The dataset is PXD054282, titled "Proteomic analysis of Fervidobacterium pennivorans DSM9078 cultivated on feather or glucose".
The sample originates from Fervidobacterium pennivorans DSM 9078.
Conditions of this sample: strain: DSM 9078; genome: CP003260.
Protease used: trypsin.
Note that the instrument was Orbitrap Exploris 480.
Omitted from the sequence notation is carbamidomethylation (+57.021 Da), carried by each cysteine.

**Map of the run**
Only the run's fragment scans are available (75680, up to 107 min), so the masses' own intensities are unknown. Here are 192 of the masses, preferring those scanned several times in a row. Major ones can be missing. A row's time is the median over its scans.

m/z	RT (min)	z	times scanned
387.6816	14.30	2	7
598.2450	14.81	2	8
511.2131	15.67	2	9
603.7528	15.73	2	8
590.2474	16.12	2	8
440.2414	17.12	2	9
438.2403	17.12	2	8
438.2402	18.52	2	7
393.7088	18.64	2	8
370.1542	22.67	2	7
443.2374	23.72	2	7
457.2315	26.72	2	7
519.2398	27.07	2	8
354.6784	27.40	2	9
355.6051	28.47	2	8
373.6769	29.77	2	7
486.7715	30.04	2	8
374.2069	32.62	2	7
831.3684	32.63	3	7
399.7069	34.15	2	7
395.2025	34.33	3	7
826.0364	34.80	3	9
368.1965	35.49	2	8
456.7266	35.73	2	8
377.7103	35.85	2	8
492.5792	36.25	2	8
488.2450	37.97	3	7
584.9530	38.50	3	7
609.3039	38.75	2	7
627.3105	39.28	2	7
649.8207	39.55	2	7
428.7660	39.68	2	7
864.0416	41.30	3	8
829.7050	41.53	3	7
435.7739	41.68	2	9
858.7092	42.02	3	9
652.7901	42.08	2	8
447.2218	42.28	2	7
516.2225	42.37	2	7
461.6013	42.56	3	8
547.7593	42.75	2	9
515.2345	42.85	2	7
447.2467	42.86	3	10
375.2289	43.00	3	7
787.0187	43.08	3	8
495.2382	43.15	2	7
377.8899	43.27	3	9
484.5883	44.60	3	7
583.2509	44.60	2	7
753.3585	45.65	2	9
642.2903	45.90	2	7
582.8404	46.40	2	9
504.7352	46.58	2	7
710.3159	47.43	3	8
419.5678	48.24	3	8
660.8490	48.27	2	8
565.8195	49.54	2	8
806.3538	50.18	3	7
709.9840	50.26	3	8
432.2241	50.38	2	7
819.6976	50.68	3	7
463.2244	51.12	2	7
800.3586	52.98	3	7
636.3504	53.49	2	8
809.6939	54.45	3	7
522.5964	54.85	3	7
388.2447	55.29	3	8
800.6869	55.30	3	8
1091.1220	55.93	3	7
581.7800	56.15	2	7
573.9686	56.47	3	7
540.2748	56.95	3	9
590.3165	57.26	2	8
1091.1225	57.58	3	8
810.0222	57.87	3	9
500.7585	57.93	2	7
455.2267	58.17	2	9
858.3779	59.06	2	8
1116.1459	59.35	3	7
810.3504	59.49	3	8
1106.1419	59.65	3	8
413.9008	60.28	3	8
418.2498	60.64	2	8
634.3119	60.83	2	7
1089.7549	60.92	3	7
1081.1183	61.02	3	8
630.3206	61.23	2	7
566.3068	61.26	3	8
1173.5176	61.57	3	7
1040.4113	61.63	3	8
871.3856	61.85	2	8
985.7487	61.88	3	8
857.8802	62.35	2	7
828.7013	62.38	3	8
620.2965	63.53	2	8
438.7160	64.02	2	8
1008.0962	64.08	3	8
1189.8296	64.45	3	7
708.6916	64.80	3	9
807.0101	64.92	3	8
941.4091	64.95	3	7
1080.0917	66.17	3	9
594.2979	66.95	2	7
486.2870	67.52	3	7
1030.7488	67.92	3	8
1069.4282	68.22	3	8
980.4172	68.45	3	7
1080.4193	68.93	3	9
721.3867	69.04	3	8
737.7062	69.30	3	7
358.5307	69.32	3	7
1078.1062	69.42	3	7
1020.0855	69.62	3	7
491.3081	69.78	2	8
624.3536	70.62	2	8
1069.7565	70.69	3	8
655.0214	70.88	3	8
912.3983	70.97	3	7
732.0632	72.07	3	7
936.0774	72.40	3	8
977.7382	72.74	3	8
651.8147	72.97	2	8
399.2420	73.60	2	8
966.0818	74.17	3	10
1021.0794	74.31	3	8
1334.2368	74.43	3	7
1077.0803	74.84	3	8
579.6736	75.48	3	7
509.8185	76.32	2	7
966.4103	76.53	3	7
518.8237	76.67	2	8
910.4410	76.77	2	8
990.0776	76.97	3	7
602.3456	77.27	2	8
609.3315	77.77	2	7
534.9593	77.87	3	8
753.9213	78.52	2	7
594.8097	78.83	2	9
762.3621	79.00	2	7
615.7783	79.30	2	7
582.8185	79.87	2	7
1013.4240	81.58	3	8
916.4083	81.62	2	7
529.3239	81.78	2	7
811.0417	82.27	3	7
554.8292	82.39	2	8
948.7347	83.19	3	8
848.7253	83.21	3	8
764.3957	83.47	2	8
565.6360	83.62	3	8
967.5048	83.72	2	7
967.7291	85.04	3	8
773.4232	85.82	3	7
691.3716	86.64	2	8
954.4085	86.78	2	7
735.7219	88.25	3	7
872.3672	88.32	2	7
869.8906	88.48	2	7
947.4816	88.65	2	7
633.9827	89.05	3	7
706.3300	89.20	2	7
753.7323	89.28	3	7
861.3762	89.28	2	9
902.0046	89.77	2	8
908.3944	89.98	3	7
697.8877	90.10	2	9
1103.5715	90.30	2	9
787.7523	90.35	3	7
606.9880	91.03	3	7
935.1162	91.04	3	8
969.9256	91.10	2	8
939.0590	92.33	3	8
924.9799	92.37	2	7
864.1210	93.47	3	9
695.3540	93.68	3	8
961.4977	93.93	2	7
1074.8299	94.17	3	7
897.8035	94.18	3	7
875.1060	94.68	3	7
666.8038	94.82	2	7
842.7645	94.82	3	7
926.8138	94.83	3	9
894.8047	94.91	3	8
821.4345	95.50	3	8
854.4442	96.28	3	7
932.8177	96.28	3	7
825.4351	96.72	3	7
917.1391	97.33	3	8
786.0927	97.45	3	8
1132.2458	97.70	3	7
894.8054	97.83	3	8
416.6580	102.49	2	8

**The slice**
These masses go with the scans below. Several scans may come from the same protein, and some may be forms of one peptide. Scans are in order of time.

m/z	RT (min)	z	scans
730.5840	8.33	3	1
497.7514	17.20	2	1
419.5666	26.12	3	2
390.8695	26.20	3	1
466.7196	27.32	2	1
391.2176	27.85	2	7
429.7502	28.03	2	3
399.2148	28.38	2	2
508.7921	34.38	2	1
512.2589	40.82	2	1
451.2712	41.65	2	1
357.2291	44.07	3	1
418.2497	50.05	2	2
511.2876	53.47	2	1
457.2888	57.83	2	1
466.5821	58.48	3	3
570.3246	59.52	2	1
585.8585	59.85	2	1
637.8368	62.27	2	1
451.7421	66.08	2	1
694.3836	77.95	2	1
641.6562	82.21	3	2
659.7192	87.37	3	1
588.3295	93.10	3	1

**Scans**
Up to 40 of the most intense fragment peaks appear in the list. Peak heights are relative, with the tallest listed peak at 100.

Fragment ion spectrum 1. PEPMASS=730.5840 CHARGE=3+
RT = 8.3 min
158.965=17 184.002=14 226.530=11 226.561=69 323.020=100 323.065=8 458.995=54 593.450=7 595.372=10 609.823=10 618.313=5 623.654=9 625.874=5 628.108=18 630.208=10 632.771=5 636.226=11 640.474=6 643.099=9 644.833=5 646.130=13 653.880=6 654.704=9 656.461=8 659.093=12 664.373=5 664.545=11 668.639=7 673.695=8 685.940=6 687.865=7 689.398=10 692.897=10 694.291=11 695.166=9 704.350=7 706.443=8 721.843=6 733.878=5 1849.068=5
Sequence: not identified

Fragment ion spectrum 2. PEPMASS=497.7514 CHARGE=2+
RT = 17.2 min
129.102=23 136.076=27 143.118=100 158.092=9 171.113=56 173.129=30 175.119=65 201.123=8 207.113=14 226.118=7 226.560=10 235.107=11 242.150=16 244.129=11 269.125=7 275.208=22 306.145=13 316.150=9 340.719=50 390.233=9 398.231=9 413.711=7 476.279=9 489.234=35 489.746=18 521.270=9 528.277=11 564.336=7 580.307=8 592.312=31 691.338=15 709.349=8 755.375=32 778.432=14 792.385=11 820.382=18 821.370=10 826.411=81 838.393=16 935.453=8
Sequence: REELYER
Probability correct: 99%
Lower-ranked matches: n/a
Identified fragments:
175.119 y1
580.307 y4
709.349 y5
838.393 y6
528.277 b4
691.338 b5
820.382 b6
158.092 y1-17
821.370 y6-17
269.125 b2-17
792.385 a6
489.234 parent-17^2
136.076 immonium Y

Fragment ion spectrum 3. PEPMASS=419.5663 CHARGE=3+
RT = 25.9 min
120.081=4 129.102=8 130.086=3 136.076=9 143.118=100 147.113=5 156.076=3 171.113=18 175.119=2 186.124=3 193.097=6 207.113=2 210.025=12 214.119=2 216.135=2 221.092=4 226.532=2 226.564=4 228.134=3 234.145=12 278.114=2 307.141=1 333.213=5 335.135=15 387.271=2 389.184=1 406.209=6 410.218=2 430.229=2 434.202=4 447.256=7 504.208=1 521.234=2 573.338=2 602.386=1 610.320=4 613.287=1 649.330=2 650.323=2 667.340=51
Sequence: unknown

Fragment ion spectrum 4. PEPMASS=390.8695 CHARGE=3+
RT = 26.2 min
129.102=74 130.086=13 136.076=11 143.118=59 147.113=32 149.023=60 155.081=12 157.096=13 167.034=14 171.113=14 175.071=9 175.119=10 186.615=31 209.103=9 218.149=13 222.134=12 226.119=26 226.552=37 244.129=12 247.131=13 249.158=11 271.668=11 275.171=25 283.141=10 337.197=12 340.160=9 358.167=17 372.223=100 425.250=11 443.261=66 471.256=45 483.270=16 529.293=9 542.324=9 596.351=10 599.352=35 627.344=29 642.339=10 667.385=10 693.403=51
Sequence: AVDSMAHALQK
Probability correct: 99%
Lower-ranked matches: n/a
Identified fragments:
147.113 y1
275.171 y2
596.351 y5
667.385 y6
171.113 b2
129.102 y1-18
130.086 y1-17
143.118 a2

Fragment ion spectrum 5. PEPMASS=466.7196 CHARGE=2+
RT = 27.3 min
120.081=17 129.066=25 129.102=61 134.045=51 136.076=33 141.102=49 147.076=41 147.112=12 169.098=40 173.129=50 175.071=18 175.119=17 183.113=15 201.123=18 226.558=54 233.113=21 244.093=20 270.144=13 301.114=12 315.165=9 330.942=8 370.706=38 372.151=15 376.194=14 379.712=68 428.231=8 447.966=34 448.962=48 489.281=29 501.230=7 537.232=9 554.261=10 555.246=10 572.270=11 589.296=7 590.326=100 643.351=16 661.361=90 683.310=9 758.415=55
Sequence: SLNEGAQVD
Probability correct: 99%
Lower-ranked matches: n/a
Identified fragments:
134.045 y1
233.113 y2
201.123 b2
315.165 b3
501.230 b5
572.270 b6
183.113 b2-18
554.261 b6-18
555.246 b6-17
173.129 a2

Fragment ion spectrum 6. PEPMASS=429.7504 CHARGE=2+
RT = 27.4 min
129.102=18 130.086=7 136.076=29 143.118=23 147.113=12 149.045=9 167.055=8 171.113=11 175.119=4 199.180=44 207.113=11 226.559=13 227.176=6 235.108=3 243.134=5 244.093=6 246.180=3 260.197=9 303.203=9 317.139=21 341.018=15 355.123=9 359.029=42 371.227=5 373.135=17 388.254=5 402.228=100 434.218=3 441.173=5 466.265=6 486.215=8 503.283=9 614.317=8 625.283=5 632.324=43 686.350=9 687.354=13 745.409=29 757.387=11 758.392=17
Sequence: IIEDQIK
Probability correct: 85%
Lower-ranked matches: ILENELK, probability 10%
The fragments do not clearly separate these candidates.
Identified fragments, assuming the first:
147.113 y1
260.197 y2
388.254 y3
503.283 y4
632.324 y5
745.409 y6
227.176 b2
129.102 y1-18
130.086 y1-17
371.227 y3-17
614.317 y5-18
199.180 a2
355.123 int. EDQ-18
373.135 int. EDQ

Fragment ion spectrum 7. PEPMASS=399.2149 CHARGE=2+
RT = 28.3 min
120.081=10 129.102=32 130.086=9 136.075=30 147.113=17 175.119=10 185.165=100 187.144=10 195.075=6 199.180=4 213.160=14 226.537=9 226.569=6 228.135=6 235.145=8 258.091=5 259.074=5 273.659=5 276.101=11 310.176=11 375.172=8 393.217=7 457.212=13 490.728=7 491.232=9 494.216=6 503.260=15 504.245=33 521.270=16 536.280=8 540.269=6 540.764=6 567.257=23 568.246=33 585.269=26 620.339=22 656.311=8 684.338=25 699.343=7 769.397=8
Sequence: LVSM[Oxidation]GFK
Probability correct: 95%
Lower-ranked matches: n/a
Identified fragments:
147.113 y1
585.269 y5
684.338 y6
213.160 b2
504.245 b5
129.102 y1-18
130.086 y1-17
521.270 y5-64
567.257 y5-18
568.246 y5-17
620.339 y6-64
185.165 a2
120.081 immonium F

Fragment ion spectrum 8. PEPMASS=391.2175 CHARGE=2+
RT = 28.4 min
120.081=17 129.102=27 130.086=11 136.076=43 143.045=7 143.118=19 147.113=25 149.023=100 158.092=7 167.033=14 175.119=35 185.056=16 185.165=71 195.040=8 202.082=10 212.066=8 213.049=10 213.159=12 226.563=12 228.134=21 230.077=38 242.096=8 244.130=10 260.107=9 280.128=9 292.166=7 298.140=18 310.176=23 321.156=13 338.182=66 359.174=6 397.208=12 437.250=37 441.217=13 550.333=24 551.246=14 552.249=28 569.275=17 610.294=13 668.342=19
Compared with scan 7, the neutral mass is about 15.99 Da lighter. The peaks in common include that scan's b2 and y1. Moved by the same mass: that scan's y5 to 569.275, y6 to 668.342.
Sequence: LVSMGFK
Probability correct: 85%
Lower-ranked matches: something unlisted, probability 15%
Identified fragments:
147.113 y1
569.275 y5
668.342 y6
213.159 b2
129.102 y1-18
130.086 y1-17
552.249 y5-17
185.165 a2
120.081 immonium F

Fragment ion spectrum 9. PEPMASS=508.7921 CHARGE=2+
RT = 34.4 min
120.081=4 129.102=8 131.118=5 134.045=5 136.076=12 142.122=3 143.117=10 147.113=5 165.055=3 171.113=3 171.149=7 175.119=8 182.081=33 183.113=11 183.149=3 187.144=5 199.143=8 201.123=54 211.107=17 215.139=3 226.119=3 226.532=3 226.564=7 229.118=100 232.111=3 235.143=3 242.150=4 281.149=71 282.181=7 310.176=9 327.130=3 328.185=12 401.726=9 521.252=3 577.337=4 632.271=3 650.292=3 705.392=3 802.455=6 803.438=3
Sequence: LTPQGPIYK
Probability correct: 85%
Lower-ranked matches: something unlisted, probability 15%
Identified fragments:
147.113 y1
310.176 y2
577.337 y5
705.392 y6
401.726 y7^2
215.139 b2
129.102 y1-18
187.144 a2
136.076 immonium Y

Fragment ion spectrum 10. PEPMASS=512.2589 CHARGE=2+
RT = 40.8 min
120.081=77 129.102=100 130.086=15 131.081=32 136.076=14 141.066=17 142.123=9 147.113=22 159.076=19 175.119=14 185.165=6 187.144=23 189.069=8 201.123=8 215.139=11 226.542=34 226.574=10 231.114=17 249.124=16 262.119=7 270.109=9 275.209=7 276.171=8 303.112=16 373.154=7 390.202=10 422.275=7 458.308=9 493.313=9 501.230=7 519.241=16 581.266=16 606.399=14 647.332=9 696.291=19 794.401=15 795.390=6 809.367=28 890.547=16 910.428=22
Sequence: ITLDYNER
Probability correct: 99%
Lower-ranked matches: n/a
Identified fragments:
175.119 y1
581.266 y4
696.291 y5
809.367 y6
910.428 y7
215.139 b2
187.144 a2
136.076 immonium Y

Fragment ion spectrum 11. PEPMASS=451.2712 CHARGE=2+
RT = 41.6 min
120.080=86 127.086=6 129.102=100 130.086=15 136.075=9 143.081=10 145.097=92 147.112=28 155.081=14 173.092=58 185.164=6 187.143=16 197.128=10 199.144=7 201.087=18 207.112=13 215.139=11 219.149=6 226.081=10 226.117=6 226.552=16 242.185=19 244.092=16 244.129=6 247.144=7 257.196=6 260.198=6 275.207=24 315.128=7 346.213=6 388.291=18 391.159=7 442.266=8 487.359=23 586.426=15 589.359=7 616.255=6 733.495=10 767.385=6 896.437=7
Sequence: QALETVLK
Probability correct: 45%
Lower-ranked matches: KALEEALK, probability 45%
The fragments do not clearly separate these candidates.
Identified fragments, assuming the first:
147.112 y1
260.198 y2
589.359 y5
129.102 y1-18
130.086 y1-17
242.185 y2-18
442.266 parent-18^2

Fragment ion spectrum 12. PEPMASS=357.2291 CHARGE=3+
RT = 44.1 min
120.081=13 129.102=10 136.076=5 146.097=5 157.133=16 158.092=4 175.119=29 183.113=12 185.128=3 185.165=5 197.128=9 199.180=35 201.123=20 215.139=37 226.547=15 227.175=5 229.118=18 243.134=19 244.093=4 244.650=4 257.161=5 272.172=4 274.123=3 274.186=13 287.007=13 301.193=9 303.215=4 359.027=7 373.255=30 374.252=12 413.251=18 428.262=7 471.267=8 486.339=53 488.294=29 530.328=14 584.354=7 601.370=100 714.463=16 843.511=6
Sequence: LIEILNAKR
Probability correct: 99%
Lower-ranked matches: n/a
Identified fragments:
175.119 y1
303.215 y2
374.252 y3
488.294 y4
244.650 y4^2
601.370 y5
301.193 y5^2
714.463 y6
843.511 y7
227.175 b2
158.092 y1-17
471.267 y4-17
584.354 y5-17
413.251 y7-18^2
199.180 a2
215.139 int. IE-28
243.134 int. IE

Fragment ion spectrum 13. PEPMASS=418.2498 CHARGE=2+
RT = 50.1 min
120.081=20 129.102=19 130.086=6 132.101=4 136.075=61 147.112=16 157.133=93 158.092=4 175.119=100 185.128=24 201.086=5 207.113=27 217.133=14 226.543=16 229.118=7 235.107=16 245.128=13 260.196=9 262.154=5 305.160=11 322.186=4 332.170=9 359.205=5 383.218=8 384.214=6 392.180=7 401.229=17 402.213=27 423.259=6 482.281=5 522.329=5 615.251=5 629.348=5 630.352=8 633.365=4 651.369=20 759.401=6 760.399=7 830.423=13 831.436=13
Sequence: ALEVYLK
Probability correct: 85%
Lower-ranked matches: something unlisted, probability 15%
Identified fragments:
147.112 y1
260.196 y2
423.259 y3
522.329 y4
651.369 y5
185.128 b2
129.102 y1-18
130.086 y1-17
633.365 y5-18
157.133 a2
392.180 int. EVY
136.075 immonium Y

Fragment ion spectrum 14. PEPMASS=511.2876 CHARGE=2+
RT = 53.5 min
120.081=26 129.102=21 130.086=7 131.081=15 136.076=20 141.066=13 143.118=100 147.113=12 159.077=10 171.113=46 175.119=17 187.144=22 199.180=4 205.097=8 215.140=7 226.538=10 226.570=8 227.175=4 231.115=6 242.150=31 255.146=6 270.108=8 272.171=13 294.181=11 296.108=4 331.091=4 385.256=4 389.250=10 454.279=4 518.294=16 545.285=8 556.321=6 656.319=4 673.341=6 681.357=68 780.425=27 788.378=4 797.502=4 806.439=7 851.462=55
Sequence: GIAVYETLR
Probability correct: 99%
Lower-ranked matches: n/a
Identified fragments:
175.119 y1
389.250 y3
518.294 y4
681.357 y5
780.425 y6
851.462 y7
171.113 b2
242.150 b3
143.118 a2
187.144 int. TL-28
215.140 int. TL
136.076 immonium Y

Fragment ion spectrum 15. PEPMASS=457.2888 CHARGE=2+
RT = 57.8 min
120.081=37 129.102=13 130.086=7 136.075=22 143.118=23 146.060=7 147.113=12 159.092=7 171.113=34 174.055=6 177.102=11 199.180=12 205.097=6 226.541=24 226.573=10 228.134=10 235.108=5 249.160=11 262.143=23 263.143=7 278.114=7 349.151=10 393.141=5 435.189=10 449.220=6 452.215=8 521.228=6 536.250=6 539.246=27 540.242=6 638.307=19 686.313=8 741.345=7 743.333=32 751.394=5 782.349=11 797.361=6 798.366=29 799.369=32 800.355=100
Sequence: LIEILNAK
Probability correct: 60%
Lower-ranked matches: something unlisted, probability 40%
Identified fragments:
147.113 y1
129.102 y1-18
130.086 y1-17
199.180 a2

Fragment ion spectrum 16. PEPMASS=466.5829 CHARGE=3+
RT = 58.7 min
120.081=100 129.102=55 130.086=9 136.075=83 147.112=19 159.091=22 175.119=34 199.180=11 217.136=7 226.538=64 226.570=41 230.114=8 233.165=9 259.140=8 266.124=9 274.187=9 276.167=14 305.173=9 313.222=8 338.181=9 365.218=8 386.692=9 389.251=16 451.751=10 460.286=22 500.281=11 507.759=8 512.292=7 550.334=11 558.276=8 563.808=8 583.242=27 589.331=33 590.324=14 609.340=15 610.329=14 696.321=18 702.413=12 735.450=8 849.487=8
Sequence: HQTSEILEALTR
Probability correct: 99%
Lower-ranked matches: n/a
Identified fragments:
175.119 y1
276.167 y2
389.251 y3
460.286 y4
589.331 y5
702.413 y6
266.124 b2
583.242 b5
259.140 y2-17

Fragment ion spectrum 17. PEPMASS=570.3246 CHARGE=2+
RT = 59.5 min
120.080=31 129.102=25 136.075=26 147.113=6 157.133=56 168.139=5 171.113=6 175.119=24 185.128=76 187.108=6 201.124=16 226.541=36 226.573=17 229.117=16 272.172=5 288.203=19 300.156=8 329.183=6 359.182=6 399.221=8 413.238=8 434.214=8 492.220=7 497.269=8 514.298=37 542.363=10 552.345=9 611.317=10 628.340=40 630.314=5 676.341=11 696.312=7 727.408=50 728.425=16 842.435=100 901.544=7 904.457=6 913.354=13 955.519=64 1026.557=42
Sequence: IAIDVNPEIR
Probability correct: 99%
Lower-ranked matches: n/a
Identified fragments:
175.119 y1
288.203 y2
514.298 y4
628.340 y5
727.408 y6
842.435 y7
955.519 y8
1026.557 y9
185.128 b2
413.238 b4
497.269 y4-17
611.317 y5-17
157.133 a2
201.124 int. ID-28
229.117 int. ID
300.156 int. AID
399.221 int. AIDV

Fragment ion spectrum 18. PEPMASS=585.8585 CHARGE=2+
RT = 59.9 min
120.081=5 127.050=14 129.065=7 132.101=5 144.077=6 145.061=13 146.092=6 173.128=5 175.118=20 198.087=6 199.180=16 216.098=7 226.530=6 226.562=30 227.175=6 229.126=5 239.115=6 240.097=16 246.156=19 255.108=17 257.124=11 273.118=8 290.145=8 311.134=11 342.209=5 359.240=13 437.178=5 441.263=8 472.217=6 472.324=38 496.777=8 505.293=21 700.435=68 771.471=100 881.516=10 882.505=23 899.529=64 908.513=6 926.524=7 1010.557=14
Sequence: IIQKEVQSIL
Probability correct: 90%
Lower-ranked matches: n/a
Identified fragments:
132.101 y1
227.175 b2
926.524 b8
908.513 b8-18
199.180 a2

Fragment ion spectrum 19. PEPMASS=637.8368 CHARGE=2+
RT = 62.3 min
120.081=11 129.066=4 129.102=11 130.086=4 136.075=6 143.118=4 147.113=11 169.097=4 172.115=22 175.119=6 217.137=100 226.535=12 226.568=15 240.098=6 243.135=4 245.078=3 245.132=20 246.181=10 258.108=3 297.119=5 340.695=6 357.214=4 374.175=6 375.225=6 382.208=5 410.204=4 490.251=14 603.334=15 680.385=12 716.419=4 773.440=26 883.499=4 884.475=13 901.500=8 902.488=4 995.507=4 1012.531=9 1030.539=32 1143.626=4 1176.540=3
Sequence: MIEQGLIDEVK
Probability correct: 99%
Lower-ranked matches: n/a
Identified fragments:
147.113 y1
246.181 y2
375.225 y3
490.251 y4
603.334 y5
716.419 y6
773.440 y7
901.500 y8
1030.539 y9
1143.626 y10
245.132 b2
374.175 b3
129.102 y1-18
130.086 y1-17
357.214 y3-18
884.475 y8-17
1012.531 y9-18
217.137 a2
240.098 int. EQ-18
243.135 int. IE
245.078 int. DE
258.108 int. EQ

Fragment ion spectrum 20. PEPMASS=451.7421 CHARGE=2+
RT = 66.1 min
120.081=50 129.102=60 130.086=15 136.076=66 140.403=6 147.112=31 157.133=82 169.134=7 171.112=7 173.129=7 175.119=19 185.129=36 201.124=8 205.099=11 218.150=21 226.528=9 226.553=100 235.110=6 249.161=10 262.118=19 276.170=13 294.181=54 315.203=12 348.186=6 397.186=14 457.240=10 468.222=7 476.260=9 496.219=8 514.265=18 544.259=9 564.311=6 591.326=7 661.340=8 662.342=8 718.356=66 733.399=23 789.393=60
Sequence: LAGFGYFK
Probability correct: 99%
Lower-ranked matches: n/a
Identified fragments:
147.112 y1
294.181 y2
457.240 y3
514.265 y4
661.340 y5
718.356 y6
789.393 y7
185.129 b2
129.102 y1-18
130.086 y1-17
276.170 y2-18
157.133 a2
205.099 int. GF
262.118 int. GFG
120.081 immonium F
136.076 immonium Y

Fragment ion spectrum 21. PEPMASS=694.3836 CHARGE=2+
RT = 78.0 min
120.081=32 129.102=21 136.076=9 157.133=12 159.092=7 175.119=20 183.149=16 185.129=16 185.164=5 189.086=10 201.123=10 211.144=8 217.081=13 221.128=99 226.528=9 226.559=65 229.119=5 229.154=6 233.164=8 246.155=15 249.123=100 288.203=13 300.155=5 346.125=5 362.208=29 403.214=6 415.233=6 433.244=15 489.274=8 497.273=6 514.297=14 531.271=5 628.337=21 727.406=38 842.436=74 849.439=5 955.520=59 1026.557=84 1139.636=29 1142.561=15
Relative to scan 17, this peptide measures about 248.12 Da heavier. Recurring here: scan 17's y1, y2, y4, y5, y6, y7, y8 and y9. Moved by the same mass: that scan's b2 to 433.244 (b4 here).
Sequence: TFIAIDVNPEIR
Probability correct: 99%
Lower-ranked matches: n/a
Identified fragments:
175.119 y1
288.203 y2
514.297 y4
628.337 y5
727.406 y6
842.436 y7
955.520 y8
1026.557 y9
1139.636 y10
249.123 b2
362.208 b3
433.244 b4
497.273 y4-17
415.233 b4-18
221.128 a2
157.133 int. IA-28
185.129 int. IA
201.123 int. ID-28
229.119 int. ID
300.155 int. AID
120.081 immonium F

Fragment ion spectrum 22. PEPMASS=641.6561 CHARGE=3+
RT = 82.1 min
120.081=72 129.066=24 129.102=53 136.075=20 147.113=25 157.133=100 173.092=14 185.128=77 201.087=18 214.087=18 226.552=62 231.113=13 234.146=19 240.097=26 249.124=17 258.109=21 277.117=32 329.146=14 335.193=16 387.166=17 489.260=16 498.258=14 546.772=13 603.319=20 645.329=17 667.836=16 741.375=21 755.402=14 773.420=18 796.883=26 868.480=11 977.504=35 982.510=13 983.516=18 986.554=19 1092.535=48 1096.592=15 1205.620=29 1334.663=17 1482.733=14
Sequence: LAEQFEIDGFKFYTSK
Probability correct: 99%
Lower-ranked matches: n/a
Identified fragments:
147.113 y1
234.146 y2
335.193 y3
498.258 y4
645.329 y5
773.420 y6
977.504 y8
489.260 y8^2
1092.535 y9
546.772 y9^2
1205.620 y10
603.319 y10^2
1334.663 y11
667.836 y11^2
741.375 y12^2
185.128 b2
129.102 y1-18
755.402 y6-18
796.883 y13-17^2
157.133 a2
173.092 int. AE-28
201.087 int. AE
240.097 int. EQ-18
249.124 int. FE-28
258.109 int. EQ
277.117 int. FE
329.146 int. AEQ
120.081 immonium F
136.075 immonium Y

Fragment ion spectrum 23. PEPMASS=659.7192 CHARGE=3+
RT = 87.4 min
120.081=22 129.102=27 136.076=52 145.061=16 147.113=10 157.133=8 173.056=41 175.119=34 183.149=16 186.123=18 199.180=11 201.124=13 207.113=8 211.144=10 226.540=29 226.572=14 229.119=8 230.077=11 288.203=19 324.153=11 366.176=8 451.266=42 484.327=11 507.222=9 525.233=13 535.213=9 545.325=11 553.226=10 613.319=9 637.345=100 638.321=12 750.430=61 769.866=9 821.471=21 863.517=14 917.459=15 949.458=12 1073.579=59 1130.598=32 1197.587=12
Sequence: GKIPIYVGGTGLYIDALVK
Probability correct: 60%
Lower-ranked matches: something unlisted, probability 40%
Identified fragments:
147.113 y1
545.325 y5
821.471 y7
186.123 b2
129.102 y1-18
136.076 immonium Y

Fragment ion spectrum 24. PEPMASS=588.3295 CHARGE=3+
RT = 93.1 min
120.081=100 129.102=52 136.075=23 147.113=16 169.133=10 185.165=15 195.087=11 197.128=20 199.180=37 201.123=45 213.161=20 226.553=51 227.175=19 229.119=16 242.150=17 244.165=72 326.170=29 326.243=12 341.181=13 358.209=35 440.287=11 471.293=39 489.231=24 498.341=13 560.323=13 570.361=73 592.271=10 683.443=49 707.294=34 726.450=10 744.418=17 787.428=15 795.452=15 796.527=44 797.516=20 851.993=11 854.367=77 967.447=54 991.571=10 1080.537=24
Sequence: KANYDDFILIVLNPK
Probability correct: 99%
Lower-ranked matches: n/a
Identified fragments:
147.113 y1
244.165 y2
358.209 y3
471.293 y4
570.361 y5
683.443 y6
796.527 y7
592.271 b5
707.294 b6
854.367 b7
967.447 b8
1080.537 b9
129.102 y1-18
341.181 y3-17
185.165 int. IV-28
199.180 int. IL-28
213.161 int. IV
227.175 int. IL
326.243 int. LIV
440.287 int. IVLN
120.081 immonium F
136.075 immonium Y

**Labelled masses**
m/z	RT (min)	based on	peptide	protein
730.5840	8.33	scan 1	unlabelled	-
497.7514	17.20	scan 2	REELYER	miaA
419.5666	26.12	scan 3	unlabelled	-
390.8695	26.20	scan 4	AVDSMAHALQK	RNA 2',3'-cyclic phosphodiesterase (H9UDW5)
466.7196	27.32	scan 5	SLNEGAQVD	Rubrerythrin diiron-binding domain-containing protein (H9UEW3)
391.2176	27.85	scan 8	LVSMGFK	a variant or close relative of RNA 2',3'-cyclic phosphodiesterase (H9UDW5)
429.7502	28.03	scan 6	IIEDQIK	Rubrerythrin diiron-binding domain-containing protein (H9UEW3)
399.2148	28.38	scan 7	LVSM[Oxidation]GFK	a variant or close relative of RNA 2',3'-cyclic phosphodiesterase (H9UDW5)
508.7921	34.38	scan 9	LTPQGPIYK	RNA 2',3'-cyclic phosphodiesterase (H9UDW5)
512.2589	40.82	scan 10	ITLDYNER	Glycoside/pentoside/hexuronide transporter (H9UCT1)
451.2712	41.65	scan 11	QALETVLK (only a guess)	miaA, if the peptide is right
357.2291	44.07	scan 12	LIEILNAKR	Glycoside/pentoside/hexuronide transporter (H9UCT1)
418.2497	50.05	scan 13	ALEVYLK	miaA
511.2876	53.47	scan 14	GIAVYETLR	Branched-chain amino acid aminotransferase/4-amino-4-deoxychorismate lyase (H9UCD9)
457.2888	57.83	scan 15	LIEILNAK (uncertain)	Glycoside/pentoside/hexuronide transporter (H9UCT1), if the peptide is right
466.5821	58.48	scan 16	HQTSEILEALTR	Branched-chain amino acid aminotransferase/4-amino-4-deoxychorismate lyase (H9UCD9)
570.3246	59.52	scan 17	IAIDVNPEIR	RNA 2',3'-cyclic phosphodiesterase (H9UDW5)
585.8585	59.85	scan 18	IIQKEVQSIL	miaA
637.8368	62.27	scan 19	MIEQGLIDEVK	miaA
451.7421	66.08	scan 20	LAGFGYFK	RNA 2',3'-cyclic phosphodiesterase (H9UDW5)
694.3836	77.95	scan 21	TFIAIDVNPEIR	RNA 2',3'-cyclic phosphodiesterase (H9UDW5)
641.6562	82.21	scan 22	LAEQFEIDGFKFYTSK	Rubrerythrin diiron-binding domain-containing protein (H9UEW3)
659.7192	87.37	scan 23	GKIPIYVGGTGLYIDALVK (uncertain)	miaA, if the peptide is right
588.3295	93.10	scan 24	KANYDDFILIVLNPK	miaA

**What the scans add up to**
- Scans 2, 13, 18, 19 and 24: 5 peptides of tRNA dimethylallyltransferase (miaA, H9UBJ9). These scans cover residues 161-167, 179-200, 208-218 and 293-302 of its 302 residues. Scans 11 and 23 may belong here too.
- Scans 4, 7, 8, 9, 17, 20 and 21: 6 peptides of RNA 2',3'-cyclic phosphodiesterase (Ferpe_1650, H9UDW5) or of its close relatives.
- Scans 5, 6 and 22: 3 peptides of Rubrerythrin diiron-binding domain-containing protein (Ferpe_2009, H9UEW3). These scans cover residues 7-22, 55-63 and 140-146 of its 161 residues.
- Scans 10 and 12: 2 peptides of Glycoside/pentoside/hexuronide transporter (Ferpe_1236, H9UCT1). These scans cover residues 149-156 and 453-461 of its 479 residues. Scan 15 may belong here too.
- Scans 14 and 16: 2 peptides of Branched-chain amino acid aminotransferase/4-amino-4-deoxychorismate lyase (Ferpe_1077, H9UCD9). These scans cover residues 2-22 of its 245 residues.